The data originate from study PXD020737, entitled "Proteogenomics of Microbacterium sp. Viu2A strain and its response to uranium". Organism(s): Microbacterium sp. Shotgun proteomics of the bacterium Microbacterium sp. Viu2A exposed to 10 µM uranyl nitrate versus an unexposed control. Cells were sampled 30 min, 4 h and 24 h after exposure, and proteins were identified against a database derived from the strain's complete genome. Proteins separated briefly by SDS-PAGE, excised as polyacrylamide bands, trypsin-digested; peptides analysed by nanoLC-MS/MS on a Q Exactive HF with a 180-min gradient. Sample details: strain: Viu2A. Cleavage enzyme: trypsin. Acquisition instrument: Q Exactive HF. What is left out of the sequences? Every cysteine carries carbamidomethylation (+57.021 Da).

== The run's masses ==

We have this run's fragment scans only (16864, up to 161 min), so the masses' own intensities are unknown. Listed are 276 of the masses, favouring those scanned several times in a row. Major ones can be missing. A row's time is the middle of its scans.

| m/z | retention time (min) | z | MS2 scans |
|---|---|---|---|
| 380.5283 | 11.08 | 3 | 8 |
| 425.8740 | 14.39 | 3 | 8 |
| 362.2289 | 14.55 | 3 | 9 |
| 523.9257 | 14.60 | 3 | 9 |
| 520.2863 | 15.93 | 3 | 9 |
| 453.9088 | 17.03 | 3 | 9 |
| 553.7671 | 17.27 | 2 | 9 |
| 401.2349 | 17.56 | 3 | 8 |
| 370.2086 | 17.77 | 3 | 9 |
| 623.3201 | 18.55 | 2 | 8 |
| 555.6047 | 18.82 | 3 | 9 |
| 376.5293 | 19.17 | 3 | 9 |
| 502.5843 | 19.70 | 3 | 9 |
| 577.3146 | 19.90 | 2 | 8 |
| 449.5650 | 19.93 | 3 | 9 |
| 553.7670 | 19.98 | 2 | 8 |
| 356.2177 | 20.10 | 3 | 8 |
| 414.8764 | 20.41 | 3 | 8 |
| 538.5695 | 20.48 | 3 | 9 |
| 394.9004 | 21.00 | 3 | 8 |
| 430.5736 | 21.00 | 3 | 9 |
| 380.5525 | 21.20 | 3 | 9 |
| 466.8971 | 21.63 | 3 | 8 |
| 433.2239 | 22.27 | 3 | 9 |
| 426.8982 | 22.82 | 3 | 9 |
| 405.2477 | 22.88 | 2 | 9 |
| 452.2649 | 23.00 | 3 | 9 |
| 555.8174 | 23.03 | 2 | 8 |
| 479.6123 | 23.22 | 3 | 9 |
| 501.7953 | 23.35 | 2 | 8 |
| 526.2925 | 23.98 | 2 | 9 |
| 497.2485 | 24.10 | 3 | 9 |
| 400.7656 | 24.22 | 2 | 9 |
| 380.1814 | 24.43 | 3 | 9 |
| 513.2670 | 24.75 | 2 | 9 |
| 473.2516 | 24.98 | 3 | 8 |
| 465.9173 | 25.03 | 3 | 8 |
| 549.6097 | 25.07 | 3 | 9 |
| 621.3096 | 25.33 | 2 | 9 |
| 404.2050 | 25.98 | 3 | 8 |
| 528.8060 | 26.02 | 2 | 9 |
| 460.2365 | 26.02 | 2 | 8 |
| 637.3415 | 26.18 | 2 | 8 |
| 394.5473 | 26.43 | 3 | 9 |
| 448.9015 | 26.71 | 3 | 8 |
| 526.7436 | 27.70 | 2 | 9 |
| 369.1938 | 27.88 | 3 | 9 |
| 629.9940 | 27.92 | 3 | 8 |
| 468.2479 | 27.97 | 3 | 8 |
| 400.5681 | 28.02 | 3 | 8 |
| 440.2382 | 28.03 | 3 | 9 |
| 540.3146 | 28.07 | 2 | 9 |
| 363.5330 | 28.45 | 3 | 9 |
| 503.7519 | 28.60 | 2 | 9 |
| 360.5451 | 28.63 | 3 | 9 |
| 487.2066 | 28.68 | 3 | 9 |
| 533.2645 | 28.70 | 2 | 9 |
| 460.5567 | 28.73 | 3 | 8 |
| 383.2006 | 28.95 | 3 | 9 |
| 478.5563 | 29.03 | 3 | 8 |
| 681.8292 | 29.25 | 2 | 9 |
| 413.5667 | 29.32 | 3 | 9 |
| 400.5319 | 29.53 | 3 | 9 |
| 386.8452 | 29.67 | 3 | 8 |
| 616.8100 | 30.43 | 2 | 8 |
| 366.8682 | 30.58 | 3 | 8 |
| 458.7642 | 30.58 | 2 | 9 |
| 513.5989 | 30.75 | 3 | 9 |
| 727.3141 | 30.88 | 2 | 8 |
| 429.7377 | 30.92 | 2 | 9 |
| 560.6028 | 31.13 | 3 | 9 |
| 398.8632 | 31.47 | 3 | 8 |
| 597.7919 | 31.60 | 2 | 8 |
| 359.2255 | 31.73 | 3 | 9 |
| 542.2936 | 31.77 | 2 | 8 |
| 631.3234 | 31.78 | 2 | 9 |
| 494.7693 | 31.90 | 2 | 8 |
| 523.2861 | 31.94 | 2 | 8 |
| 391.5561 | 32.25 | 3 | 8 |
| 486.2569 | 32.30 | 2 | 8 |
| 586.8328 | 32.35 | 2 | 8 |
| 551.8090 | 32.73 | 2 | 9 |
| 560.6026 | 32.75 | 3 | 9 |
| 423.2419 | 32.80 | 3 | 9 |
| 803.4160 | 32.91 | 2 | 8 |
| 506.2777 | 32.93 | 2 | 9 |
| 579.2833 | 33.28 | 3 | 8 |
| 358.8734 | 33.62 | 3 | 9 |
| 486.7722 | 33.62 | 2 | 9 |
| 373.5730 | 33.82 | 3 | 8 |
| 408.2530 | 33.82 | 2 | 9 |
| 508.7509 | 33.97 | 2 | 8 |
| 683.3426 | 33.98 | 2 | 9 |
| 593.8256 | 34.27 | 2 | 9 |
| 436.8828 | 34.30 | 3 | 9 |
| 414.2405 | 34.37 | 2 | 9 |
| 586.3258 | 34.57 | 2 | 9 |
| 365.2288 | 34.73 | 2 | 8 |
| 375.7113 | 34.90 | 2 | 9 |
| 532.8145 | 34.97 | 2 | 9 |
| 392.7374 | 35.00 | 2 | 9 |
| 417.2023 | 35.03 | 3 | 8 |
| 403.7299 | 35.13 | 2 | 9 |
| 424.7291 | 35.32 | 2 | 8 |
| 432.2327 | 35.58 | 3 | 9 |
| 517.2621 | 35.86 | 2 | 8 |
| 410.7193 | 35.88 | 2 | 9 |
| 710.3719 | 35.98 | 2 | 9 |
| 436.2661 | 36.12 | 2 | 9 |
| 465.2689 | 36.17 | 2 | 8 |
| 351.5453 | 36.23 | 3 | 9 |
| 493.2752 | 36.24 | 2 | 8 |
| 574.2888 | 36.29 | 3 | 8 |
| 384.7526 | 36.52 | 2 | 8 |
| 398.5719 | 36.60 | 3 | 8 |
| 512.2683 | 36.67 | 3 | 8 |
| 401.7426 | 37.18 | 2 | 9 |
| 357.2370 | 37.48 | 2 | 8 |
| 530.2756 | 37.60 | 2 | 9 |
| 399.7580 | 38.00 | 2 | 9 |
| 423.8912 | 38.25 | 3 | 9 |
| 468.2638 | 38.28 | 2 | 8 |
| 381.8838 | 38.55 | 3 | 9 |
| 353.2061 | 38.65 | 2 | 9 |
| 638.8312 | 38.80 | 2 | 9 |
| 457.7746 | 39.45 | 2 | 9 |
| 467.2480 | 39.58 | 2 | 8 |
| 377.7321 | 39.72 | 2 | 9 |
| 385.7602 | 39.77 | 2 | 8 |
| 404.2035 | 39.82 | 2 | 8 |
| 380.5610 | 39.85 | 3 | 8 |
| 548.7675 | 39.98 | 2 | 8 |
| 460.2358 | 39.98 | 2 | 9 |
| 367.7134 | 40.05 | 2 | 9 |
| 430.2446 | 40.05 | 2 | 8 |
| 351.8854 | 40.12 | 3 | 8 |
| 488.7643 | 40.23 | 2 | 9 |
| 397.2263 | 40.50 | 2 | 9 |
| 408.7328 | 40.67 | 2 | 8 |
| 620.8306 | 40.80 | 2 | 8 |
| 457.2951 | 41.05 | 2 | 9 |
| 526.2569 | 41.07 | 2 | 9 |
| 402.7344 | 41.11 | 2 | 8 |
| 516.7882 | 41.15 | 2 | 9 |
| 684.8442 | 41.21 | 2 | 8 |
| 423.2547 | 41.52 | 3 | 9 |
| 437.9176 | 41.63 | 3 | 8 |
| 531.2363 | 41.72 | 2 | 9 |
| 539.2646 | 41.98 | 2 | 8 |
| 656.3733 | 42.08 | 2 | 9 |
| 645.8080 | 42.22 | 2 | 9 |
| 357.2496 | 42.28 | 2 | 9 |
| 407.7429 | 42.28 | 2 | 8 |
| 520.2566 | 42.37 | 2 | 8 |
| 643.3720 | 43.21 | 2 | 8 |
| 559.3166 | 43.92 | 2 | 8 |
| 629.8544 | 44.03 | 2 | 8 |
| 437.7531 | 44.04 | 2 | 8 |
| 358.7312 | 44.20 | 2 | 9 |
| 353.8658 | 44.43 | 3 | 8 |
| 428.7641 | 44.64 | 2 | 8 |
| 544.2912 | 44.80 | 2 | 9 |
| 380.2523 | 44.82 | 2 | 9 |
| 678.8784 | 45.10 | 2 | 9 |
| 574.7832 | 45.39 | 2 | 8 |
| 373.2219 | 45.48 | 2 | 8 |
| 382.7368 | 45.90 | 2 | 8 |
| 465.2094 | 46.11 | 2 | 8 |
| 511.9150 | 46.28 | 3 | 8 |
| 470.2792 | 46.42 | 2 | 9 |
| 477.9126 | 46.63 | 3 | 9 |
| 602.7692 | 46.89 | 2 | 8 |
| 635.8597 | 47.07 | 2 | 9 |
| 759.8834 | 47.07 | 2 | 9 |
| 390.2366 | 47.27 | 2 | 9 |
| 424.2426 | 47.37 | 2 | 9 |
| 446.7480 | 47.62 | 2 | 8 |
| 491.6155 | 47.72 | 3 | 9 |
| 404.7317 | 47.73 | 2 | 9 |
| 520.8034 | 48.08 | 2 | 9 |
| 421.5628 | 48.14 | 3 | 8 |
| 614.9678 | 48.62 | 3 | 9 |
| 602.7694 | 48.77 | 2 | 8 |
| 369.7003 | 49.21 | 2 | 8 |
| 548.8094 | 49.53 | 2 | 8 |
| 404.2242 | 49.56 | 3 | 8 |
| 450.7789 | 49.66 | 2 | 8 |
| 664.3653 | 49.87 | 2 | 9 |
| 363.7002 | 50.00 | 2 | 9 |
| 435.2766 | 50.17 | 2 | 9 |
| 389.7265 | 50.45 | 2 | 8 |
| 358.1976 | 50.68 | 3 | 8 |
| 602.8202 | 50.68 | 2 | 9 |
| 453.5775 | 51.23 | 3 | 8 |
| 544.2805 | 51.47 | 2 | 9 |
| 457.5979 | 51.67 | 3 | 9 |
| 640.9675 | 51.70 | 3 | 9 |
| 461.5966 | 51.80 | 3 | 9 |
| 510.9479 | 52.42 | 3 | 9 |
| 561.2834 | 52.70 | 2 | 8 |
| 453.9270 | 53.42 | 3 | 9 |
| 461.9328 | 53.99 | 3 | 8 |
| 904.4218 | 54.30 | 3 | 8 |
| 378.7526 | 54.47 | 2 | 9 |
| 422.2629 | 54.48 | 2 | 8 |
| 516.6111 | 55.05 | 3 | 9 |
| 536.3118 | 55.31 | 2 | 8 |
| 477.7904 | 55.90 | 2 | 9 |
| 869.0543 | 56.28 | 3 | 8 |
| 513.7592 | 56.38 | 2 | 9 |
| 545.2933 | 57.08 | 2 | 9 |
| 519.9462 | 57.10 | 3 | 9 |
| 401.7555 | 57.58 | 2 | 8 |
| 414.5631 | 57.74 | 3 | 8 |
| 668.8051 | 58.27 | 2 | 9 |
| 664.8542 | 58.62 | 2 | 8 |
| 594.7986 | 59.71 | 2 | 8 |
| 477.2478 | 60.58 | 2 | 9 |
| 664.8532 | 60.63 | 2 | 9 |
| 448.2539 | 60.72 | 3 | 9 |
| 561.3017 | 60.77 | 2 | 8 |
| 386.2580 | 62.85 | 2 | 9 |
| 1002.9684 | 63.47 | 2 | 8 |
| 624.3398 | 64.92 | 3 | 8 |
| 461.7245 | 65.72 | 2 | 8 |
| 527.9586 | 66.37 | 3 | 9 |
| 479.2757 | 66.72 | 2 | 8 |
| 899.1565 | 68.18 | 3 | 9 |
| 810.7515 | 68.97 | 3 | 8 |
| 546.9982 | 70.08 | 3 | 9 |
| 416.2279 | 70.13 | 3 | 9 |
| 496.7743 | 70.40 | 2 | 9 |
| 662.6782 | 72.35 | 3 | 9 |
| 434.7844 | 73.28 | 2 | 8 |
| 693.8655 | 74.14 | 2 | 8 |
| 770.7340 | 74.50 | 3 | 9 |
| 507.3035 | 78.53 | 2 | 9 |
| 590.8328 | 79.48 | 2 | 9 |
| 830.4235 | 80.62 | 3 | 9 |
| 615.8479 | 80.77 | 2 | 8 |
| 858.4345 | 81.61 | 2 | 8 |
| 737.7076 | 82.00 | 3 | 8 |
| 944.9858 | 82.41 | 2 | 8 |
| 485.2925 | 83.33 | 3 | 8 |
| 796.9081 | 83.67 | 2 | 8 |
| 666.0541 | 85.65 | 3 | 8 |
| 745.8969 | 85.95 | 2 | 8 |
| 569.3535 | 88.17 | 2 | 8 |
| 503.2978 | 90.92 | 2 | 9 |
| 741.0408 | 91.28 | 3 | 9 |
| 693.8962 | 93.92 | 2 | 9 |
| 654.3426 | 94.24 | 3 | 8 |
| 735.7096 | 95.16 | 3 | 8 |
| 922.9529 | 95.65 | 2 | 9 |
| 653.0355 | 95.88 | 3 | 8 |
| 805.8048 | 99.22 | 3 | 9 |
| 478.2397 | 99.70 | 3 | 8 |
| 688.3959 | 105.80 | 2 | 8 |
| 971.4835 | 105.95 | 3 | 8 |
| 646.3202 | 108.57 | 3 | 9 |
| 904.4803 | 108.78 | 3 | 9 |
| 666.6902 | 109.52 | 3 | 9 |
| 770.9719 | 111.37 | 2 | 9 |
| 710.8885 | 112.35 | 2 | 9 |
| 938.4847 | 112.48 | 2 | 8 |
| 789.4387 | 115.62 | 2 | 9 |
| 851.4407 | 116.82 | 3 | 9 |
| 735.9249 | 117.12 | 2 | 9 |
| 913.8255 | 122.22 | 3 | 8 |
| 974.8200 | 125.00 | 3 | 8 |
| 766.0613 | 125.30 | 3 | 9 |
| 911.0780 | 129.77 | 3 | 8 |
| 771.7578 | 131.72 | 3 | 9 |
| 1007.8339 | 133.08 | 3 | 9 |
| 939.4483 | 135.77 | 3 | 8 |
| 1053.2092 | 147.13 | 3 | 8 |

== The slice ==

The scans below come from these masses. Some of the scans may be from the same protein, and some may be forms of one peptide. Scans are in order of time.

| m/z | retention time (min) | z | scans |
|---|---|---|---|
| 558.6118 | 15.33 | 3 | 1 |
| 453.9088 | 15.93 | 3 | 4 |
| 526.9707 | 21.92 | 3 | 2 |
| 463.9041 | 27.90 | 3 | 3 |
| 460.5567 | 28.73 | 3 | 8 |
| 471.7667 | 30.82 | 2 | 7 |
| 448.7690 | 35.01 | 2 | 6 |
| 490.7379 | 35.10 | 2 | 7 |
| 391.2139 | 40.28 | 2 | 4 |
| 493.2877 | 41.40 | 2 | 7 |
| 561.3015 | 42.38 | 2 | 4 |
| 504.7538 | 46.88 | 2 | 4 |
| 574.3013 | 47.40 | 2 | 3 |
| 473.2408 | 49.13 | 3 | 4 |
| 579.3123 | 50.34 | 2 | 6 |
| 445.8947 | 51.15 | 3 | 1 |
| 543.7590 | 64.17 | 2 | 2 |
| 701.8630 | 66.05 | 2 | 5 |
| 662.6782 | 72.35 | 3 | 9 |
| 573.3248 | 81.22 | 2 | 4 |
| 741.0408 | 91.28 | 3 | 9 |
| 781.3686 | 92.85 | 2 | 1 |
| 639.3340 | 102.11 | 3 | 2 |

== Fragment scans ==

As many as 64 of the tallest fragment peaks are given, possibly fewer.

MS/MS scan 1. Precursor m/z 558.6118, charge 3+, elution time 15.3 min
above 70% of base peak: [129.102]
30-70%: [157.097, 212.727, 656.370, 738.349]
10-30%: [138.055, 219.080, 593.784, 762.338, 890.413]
Proposed sequence: VRDLTAQGANDSNNAK
Estimated probability: 0.60
Competing matches: something else, probability 0.40
Ions assigned: y7 (762.338), y9 (890.413), b6 (656.370), y1-H2O (129.102)

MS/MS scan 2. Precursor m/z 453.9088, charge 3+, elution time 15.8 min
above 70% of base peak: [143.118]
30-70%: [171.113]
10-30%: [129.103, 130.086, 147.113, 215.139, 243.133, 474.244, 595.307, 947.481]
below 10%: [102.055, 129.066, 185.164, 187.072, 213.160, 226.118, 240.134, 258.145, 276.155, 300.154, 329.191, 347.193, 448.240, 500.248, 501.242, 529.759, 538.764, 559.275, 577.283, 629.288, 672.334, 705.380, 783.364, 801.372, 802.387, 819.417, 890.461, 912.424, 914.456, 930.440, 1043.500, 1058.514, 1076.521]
Proposed sequence: AVLEGANKETAEK
Estimated probability: 0.99
Competing matches: -
Ions assigned: y1 (147.113), y2 (276.155), y3 (347.193), y4 (448.240), y5 (577.283), y6 (705.380), y7 (819.417), y8 (890.461), y9 (947.481), y9++ (474.244), y10 (1076.521), y10++ (538.764), y11++ (595.307), b2 (171.113), y1-H2O (129.103), y1-NH3 (130.086), y2-H2O (258.145), y5-H2O (559.275), y7-NH3 (802.387), y10-H2O (1058.514), y10-H2O++ (529.759), a2 (143.118), int GA (129.066), int VL-CO (185.164), int EG (187.072), int VL (213.160), int LE-CO (215.139), int LE (243.133), int LEG (300.154), imm(E) (102.055)

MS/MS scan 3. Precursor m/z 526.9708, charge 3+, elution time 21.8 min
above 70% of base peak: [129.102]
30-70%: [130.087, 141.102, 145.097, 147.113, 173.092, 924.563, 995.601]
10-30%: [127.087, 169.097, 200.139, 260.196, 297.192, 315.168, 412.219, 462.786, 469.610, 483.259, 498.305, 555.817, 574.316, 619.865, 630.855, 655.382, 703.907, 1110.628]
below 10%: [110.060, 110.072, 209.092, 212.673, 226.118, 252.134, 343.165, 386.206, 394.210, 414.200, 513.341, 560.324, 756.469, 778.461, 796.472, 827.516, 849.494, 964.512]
Proposed sequence: ATPAKDAPASRPGVLK
Estimated probability: 0.99
Competing matches: -
Ions assigned: y1 (147.113), y2 (260.196), y5 (513.341), y7 (756.469), y8 (827.516), y9 (924.563), y9++ (462.786), y10 (995.601), y10++ (498.305), y11 (1110.628), y11++ (555.817), y12++ (619.865), y13++ (655.382), y14++ (703.907), y14+++ (469.610), b2 (173.092), b9++ (412.219), y1-H2O (129.102), y1-NH3 (130.087), b3-H2O (252.134), a2 (145.097), int PA-CO (141.102), int PA (169.097), int AK (200.139), int PAK (297.192), int AKD (315.168), int AKDA (386.206), int PAKDA (483.259)

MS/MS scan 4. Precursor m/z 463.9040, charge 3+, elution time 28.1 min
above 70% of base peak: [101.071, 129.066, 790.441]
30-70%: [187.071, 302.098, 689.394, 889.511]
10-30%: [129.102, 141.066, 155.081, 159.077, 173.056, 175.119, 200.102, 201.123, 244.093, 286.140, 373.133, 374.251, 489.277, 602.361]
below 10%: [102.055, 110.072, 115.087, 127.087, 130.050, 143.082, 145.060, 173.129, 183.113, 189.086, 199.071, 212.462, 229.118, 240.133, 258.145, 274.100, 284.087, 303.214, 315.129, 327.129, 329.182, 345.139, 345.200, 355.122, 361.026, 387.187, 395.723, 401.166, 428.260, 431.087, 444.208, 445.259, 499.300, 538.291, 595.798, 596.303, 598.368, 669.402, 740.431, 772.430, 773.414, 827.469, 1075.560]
Proposed sequence: GAADGEVTSIDAKR
Estimated probability: 0.99
Competing matches: -
Ions assigned: y1 (175.119), y2 (303.214), y3 (374.251), y4 (489.277), y5 (602.361), y6 (689.394), y6++ (345.200), y7 (790.441), y7++ (395.723), y8 (889.511), y8++ (445.259), y10 (1075.560), y10++ (538.291), y11++ (595.798), b2 (129.066), b3 (200.102), b4 (315.129), y7-H2O (772.430), y7-NH3 (773.414), a2 (101.071), int AA-CO (115.087), int AA (143.082), int DG-CO (145.060), int AD-CO (159.077), int DG (173.056), int VT-CO (173.129), int VT-H2O (183.113), int AD (187.071), int TS (189.086), int VT (201.123), int EV (229.118), int ADG (244.093), int DGE-H2O (284.087), int GEV (286.140), int DGE (302.098), int ADGE (373.133), int GEVT (387.187), int DGEV (401.166), imm(E) (102.055)

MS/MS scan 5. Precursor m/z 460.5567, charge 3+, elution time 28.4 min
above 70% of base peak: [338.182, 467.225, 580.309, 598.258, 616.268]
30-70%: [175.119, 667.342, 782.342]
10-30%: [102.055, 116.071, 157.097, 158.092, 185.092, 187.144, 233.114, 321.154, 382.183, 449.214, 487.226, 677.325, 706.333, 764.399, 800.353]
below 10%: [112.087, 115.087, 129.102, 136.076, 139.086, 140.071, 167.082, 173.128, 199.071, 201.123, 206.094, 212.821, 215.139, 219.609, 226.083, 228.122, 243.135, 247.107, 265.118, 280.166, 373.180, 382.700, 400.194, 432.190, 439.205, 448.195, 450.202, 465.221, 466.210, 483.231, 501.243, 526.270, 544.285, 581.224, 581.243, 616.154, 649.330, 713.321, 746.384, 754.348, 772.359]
Proposed sequence: ENRTDPSIEYR
Estimated probability: 0.99
Competing matches: -
Ions assigned: y1 (175.119), y2 (338.182), y3 (467.225), y4 (580.309), y5 (667.342), y6 (764.399), y6++ (382.700), b3 (400.194), b4 (501.243), b5 (616.268), b6 (713.321), b7 (800.353), y1-NH3 (158.092), y2-NH3 (321.154), y3-H2O (449.214), y3-NH3 (450.202), y5-H2O (649.330), y6-H2O (746.384), b2-H2O (226.083), b3-H2O (382.183), b4-H2O (483.231), b5-H2O (598.258), b7-H2O (782.342), a1 (102.055), a7 (772.359), int PS-CO (157.097), int PS-H2O (167.082), int SI-CO (173.128), int PS (185.092), int SI (201.123), int IE-CO (215.139), int IE (243.135), int RTD (373.180), int NRTD (487.226), imm(R-NH3) (112.087), imm(Y) (136.076)

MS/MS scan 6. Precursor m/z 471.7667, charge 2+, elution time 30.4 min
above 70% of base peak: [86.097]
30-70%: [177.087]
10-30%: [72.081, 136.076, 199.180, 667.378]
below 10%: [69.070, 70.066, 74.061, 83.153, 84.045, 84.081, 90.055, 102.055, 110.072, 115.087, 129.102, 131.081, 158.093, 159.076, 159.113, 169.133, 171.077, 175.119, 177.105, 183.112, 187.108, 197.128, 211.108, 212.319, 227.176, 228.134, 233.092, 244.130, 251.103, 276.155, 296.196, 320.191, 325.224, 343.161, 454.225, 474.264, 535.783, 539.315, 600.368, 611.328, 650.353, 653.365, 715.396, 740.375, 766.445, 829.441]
Proposed sequence: LNDKPVVSA
Estimated probability: 0.99
Competing matches: -
Ions assigned: y1 (90.055), y2 (177.087), y3 (276.155), y6 (600.368), y7 (715.396), y8 (829.441), b2 (228.134), b3 (343.161), b6 (667.378), b7 (766.445), y2-H2O (159.076), b2-NH3 (211.108), b4-NH3 (454.225), b6-NH3 (650.353), int VS-CO (159.113), int PV-CO (169.133), int VS (187.108), int PV (197.128), int DK (244.130), int PVV (296.196), int KPV (325.224), imm(P) (70.066), imm(V) (72.081), imm(K-NH3) (84.081), imm(L/I) (86.097)

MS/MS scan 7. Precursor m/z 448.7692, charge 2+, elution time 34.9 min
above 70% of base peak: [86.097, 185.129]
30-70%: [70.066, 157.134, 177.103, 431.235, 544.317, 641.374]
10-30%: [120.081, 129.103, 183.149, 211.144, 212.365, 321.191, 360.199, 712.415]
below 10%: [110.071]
Proposed sequence: IAAPLAGGAR
Estimated probability: 0.99
Competing matches: -
Ions assigned: y4 (360.199), y5 (431.235), y6 (544.317), y7 (641.374), y7++ (321.191), y8 (712.415), b2 (185.129), a2 (157.134), int PL-CO (183.149), int PL (211.144), imm(P) (70.066), imm(L/I) (86.097)

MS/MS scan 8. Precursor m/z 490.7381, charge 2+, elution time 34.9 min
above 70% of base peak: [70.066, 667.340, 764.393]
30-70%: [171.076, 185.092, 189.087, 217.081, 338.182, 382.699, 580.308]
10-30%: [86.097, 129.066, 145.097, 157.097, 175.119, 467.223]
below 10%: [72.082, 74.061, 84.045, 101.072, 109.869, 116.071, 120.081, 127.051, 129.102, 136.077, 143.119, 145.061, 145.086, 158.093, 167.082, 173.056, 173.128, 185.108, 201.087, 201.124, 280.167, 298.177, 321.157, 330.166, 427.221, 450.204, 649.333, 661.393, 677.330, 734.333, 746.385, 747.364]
Relative to scan 5, the neutral mass is about 399.19 Da lighter. Recurring here: that scan's y1, y2, y3, y4, y5, y6 and y6++. Shifted by that mass: that scan's b5 to 217.081 (b2 here).
Proposed sequence: TDPSIEYR
Estimated probability: 0.99
Competing matches: -
Ions assigned: y1 (175.119), y2 (338.182), y3 (467.223), y4 (580.308), y5 (667.340), y6 (764.393), y6++ (382.699), b2 (217.081), y1-NH3 (158.093), y2-NH3 (321.157), y5-H2O (649.333), y6-H2O (746.385), y6-NH3 (747.364), a1 (74.061), a2 (189.087), int PS-CO (157.097), int PS-H2O (167.082), int SI-CO (173.128), int PS (185.092), int SI (201.124), int PSI-H2O (280.167), int PSI (298.177), int SIE (330.166), int PSIE (427.221), imm(P) (70.066), imm(E-H2O) (84.045), imm(L/I) (86.097), imm(Y) (136.077)

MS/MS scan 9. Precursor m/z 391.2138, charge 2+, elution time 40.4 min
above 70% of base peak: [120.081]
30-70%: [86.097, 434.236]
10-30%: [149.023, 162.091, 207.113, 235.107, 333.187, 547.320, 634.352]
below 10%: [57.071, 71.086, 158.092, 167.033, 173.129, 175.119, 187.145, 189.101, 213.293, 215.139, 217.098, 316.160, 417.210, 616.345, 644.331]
Proposed sequence: FSITGTR
Estimated probability: 0.99
Competing matches: -
Ions assigned: y1 (175.119), y3 (333.187), y4 (434.236), y5 (547.320), y6 (634.352), b2 (235.107), y1-NH3 (158.092), y3-NH3 (316.160), y4-NH3 (417.210), y6-H2O (616.345), b2-H2O (217.098), a2 (207.113), int IT-CO (187.145), int IT (215.139), imm(L/I) (86.097), imm(F) (120.081)

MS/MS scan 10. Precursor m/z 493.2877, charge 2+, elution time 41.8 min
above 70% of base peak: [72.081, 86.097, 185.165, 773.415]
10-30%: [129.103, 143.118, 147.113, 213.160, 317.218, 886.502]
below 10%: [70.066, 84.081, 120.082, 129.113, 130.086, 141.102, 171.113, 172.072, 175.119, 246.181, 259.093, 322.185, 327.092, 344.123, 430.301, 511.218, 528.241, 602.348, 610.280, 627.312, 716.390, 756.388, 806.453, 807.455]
Proposed sequence: VLGNGDIAVK
Estimated probability: 0.99
Competing matches: -
Ions assigned: y1 (147.113), y2 (246.181), y3 (317.218), y4 (430.301), y6 (602.348), y7 (716.390), y8 (773.415), y9 (886.502), b2 (213.160), y1-H2O (129.103), y1-NH3 (130.086), y8-NH3 (756.388), a2 (185.165), int LG-CO (143.118), int LG (171.113), int GN (172.072), imm(V) (72.081), imm(K-NH3) (84.081), imm(L/I) (86.097)

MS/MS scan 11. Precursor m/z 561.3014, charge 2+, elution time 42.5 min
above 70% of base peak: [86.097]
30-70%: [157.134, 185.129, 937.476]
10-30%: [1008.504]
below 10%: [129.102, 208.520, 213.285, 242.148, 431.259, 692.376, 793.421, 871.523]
Proposed sequence: IAGSTNFNGIK
Estimated probability: 0.99
Competing matches: -
Ions assigned: y4 (431.259), y6 (692.376), y7 (793.421), y9 (937.476), y10 (1008.504), b2 (185.129), b3 (242.148), y1-H2O (129.102), a2 (157.134), imm(L/I) (86.097)

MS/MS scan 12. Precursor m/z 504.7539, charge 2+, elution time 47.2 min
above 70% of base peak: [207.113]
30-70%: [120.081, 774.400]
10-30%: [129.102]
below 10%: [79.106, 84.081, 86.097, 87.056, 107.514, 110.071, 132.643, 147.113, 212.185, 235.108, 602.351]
Proposed sequence: SFGDNEVLK
Estimated probability: 0.90
Competing matches: -
Ions assigned: y1 (147.113), y5 (602.351), y7 (774.400), b2 (235.108), y1-H2O (129.102), a2 (207.113), imm(K-NH3) (84.081), imm(L/I) (86.097), imm(N) (87.056), imm(F) (120.081)

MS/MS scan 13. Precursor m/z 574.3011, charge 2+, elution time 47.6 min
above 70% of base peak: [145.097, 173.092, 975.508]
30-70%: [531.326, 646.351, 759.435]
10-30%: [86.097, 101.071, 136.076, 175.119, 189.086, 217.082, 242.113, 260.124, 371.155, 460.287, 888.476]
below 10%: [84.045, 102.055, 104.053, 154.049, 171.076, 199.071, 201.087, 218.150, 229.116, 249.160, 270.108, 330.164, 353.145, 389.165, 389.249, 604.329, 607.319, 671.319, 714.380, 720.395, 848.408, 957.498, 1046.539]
Proposed sequence: TASELDAATLR
Estimated probability: 0.99
Competing matches: -
Ions assigned: y1 (175.119), y3 (389.249), y4 (460.287), y5 (531.326), y6 (646.351), y7 (759.435), y8 (888.476), y9 (975.508), y10 (1046.539), b2 (173.092), b3 (260.124), b4 (389.165), y9-H2O (957.498), b3-H2O (242.113), b4-H2O (371.155), a2 (145.097), int SE-CO (189.086), int SE-H2O (199.071), int SE (217.082), int LD (229.116), int SEL (330.164), imm(E-H2O) (84.045), imm(L/I) (86.097), imm(E) (102.055)

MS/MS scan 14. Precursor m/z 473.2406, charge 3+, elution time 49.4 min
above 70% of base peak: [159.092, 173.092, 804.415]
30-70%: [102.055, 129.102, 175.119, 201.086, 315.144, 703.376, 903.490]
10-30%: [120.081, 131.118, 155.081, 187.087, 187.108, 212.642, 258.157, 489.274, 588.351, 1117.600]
Proposed sequence: AEGAWVTDVEGKR
Estimated probability: 0.99
Competing matches: -
Ions assigned: y1 (175.119), y4 (489.274), y5 (588.351), y6 (703.376), y7 (804.415), y8 (903.490), b2 (201.086), a2 (173.092), int GAW (315.144), imm(E) (102.055), imm(W) (159.092)

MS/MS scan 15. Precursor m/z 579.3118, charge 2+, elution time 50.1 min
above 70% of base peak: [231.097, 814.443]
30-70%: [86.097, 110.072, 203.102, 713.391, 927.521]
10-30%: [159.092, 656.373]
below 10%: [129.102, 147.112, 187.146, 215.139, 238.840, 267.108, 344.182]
Proposed sequence: TEITGPEALAR
Estimated probability: 0.90
Competing matches: -
Ions assigned: y6 (656.373), y7 (713.391), y8 (814.443), y9 (927.521), b2 (231.097), b3 (344.182), a2 (203.102), int IT (215.139), imm(L/I) (86.097)

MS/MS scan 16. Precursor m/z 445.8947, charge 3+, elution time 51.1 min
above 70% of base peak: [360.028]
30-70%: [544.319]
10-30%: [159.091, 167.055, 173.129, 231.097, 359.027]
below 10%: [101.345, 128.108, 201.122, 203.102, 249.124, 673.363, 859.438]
Proposed sequence: VTEFWEPSKGR
Estimated probability: 0.90
Competing matches: -
Ions assigned: y5 (544.319), y6 (673.363), y7 (859.438), b2 (201.122), a2 (173.129), imm(W) (159.091)

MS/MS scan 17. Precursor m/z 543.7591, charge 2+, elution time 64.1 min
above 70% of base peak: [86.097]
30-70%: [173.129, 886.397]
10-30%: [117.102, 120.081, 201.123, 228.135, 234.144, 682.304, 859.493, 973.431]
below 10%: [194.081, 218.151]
Proposed sequence: LSGFGDFESK
Estimated probability: 0.90
Competing matches: -
Ions assigned: y2 (234.144), y6 (682.304), y8 (886.397), y9 (973.431), b2 (201.123), a2 (173.129), imm(L/I) (86.097), imm(F) (120.081)

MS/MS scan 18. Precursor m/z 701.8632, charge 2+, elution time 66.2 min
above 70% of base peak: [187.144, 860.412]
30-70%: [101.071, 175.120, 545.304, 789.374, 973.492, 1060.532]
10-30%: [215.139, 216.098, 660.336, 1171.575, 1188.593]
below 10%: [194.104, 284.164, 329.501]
Proposed sequence: TLQSLAEDGVVDR
Estimated probability: 0.99
Competing matches: -
Ions assigned: y1 (175.120), y5 (545.304), y6 (660.336), y7 (789.374), y8 (860.412), y9 (973.492), y10 (1060.532), y11 (1188.593), b2 (215.139), y11-NH3 (1171.575), a2 (187.144), int QS (216.098), imm(Q) (101.071)

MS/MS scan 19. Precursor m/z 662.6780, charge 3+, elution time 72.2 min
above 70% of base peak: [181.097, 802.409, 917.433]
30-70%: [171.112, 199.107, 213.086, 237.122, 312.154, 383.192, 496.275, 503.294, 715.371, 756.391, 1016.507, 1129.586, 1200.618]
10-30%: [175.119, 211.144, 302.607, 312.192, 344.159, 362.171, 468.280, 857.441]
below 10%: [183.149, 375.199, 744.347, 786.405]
Proposed sequence: IPTYPDVALVDSPDKAER
Estimated probability: 0.99
Competing matches: -
Ions assigned: y1 (175.119), y3 (375.199), y4 (503.294), y6 (715.371), y7 (802.409), y8 (917.433), y9 (1016.507), y10 (1129.586), y11 (1200.618), y14++ (756.391), b2 (211.144), b3 (312.192), b7 (786.405), b8 (857.441), a2 (183.149), int VA (171.112), int PT-H2O (181.097), int PT (199.107), int PD (213.086), int PDV (312.154), int PTY-H2O (344.159), int PTY (362.171), int PDVA (383.192), int PDVAL (496.275)

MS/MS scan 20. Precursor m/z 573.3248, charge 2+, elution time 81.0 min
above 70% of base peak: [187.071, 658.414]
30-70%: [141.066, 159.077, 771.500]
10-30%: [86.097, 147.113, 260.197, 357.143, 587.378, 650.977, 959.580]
Proposed sequence: ADSTLALDVLK
Estimated probability: 0.99
Competing matches: -
Ions assigned: y1 (147.113), y2 (260.197), y5 (587.378), y6 (658.414), y7 (771.500), y9 (959.580), b2 (187.071), b4-H2O (357.143), a2 (159.077), imm(L/I) (86.097)

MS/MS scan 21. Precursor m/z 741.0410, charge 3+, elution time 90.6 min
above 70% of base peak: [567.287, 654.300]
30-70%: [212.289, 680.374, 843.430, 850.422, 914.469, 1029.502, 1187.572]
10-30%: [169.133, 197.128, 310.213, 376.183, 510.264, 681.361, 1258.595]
Proposed sequence: AM[Oxidation]HAAGVPVLAGTDAYIGSFTR
Estimated probability: 0.99
Competing matches: -
Ions assigned: y4 (510.264), y5 (567.287), y6 (680.374), y7 (843.430), y8 (914.469), y9 (1029.502), y11 (1187.572), y12 (1258.595), b7 (654.300), b8++ (376.183), b9 (850.422), int VP-CO (169.133), int VP (197.128), int PVL (310.213)

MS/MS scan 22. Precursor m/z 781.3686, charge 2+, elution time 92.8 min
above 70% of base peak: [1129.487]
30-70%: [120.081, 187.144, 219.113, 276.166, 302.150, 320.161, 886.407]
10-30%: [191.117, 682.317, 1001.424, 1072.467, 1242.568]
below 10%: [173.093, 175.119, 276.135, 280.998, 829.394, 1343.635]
Proposed sequence: FATLGADGFGFSDTR
Estimated probability: 0.99
Competing matches: -
Ions assigned: y1 (175.119), y2 (276.166), y6 (682.317), y7 (829.394), y8 (886.407), y9 (1001.424), y10 (1072.467), y11 (1129.487), y12 (1242.568), y13 (1343.635), b2 (219.113), b3 (320.161), b3-H2O (302.150), a2 (191.117), int AT (173.093), imm(F) (120.081)

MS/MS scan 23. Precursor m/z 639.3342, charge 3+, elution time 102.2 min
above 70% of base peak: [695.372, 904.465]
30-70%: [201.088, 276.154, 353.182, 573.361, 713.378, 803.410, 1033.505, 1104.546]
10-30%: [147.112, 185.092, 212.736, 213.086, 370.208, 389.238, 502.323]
Proposed sequence: QQLLETVAETDDALLEK
Estimated probability: 0.99
Competing matches: -
Ions assigned: y1 (147.112), y2 (276.154), y3 (389.238), y4 (502.323), y5 (573.361), y7 (803.410), y8 (904.465), y9 (1033.505), y10 (1104.546), b3 (370.208), b6 (713.378), b3-NH3 (353.182), b6-H2O (695.372), int AE (201.088)

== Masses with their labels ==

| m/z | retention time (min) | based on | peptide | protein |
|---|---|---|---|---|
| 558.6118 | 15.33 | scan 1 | VRDLTAQGANDSNNAK (uncertain) | Flagellin (A0AAD3X1E7), if the peptide is right |
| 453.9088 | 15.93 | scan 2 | AVLEGANKETAEK | rplL |
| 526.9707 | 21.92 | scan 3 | ATPAKDAPASRPGVLK | rplO |
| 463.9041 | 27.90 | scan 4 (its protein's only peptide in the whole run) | GAADGEVTSIDAKR | PepSY domain-containing protein (A0AAJ6AN71) (rests on one peptide) |
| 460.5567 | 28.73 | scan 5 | ENRTDPSIEYR | Uncharacterized protein (A0A4Y4B7N7) |
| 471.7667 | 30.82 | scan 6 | LNDKPVVSA | ugpC |
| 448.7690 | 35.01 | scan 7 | IAAPLAGGAR | AAA family ATPase (A0AAD3X890) |
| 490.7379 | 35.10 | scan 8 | TDPSIEYR | Uncharacterized protein (A0A4Y4B7N7) |
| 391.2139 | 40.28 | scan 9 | FSITGTR | Uncharacterized protein (A0A4Y4B7H5) |
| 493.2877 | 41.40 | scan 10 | VLGNGDIAVK | rplO |
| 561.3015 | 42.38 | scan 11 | IAGSTNFNGIK | Flagellin (A0AAD3X1E7) |
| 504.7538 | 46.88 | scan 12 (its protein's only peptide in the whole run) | SFGDNEVLK | Amino acid ABC transporter ATP-binding protein (A0ACD4B802) (rests on one peptide) |
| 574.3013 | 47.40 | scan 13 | TASELDAATLR | carB |
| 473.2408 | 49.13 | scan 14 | AEGAWVTDVEGKR | rocD |
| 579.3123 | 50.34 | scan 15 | TEITGPEALAR | Pyridoxamine 5'-phosphate oxidase family protein (A0AAJ5V905) |
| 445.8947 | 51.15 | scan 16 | VTEFWEPSKGR | Pyridoxamine 5'-phosphate oxidase family protein (A0AAJ5V905) |
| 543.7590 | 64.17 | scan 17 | LSGFGDFESK | BMP family ABC transporter substrate-binding protein (A0ACD4B9L2) |
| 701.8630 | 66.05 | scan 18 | TLQSLAEDGVVDR | aceE |
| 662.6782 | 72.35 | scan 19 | IPTYPDVALVDSPDKAER | Amidohydrolase (A0A2T7VZK8) |
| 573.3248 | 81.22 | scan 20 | ADSTLALDVLK | rplD |
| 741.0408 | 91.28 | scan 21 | AM[Oxidation]HAAGVPVLAGTDAYIGSFTR | Amidohydrolase (A0A2T7VZK8) |
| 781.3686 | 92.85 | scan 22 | FATLGADGFGFSDTR | aceE |
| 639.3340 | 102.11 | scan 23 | QQLLETVAETDDALLEK | fusA |

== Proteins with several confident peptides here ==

- Scans 3 and 10: 2 peptides of 50S ribosomal protein L15 (rplO, A0ACD4B4E9, Microbacterium maritypicum). These scans cover residues 56-71 and 178-187 of its 211 residues.
- Scans 5 and 8: 2 peptides of Uncharacterized protein (F6W70_09220, A0A4Y4B7N7, Microbacterium maritypicum). These scans cover residues 151-161 of its 257 residues.
- Scans 15 and 16: 2 peptides of Pyridoxamine 5'-phosphate oxidase family protein (PWF71_09860, A0AAJ5V905, Microbacterium maritypicum). These scans cover residues 2-12 and 128-138 of its 167 residues.
- Scans 18 and 22: 2 peptides of Pyruvate dehydrogenase (Acetyl-transferring), homodimeric type (aceE, A0ACD4BAR4, Microbacterium maritypicum). These scans cover residues 837-851 and 869-881 of its 908 residues.
- Scans 19 and 21: 2 peptides of Amidohydrolase (DC432_14890, A0A2T7VZK8, Microbacterium testaceum). These scans cover residues 129-146 and 265-286 of its 388 residues.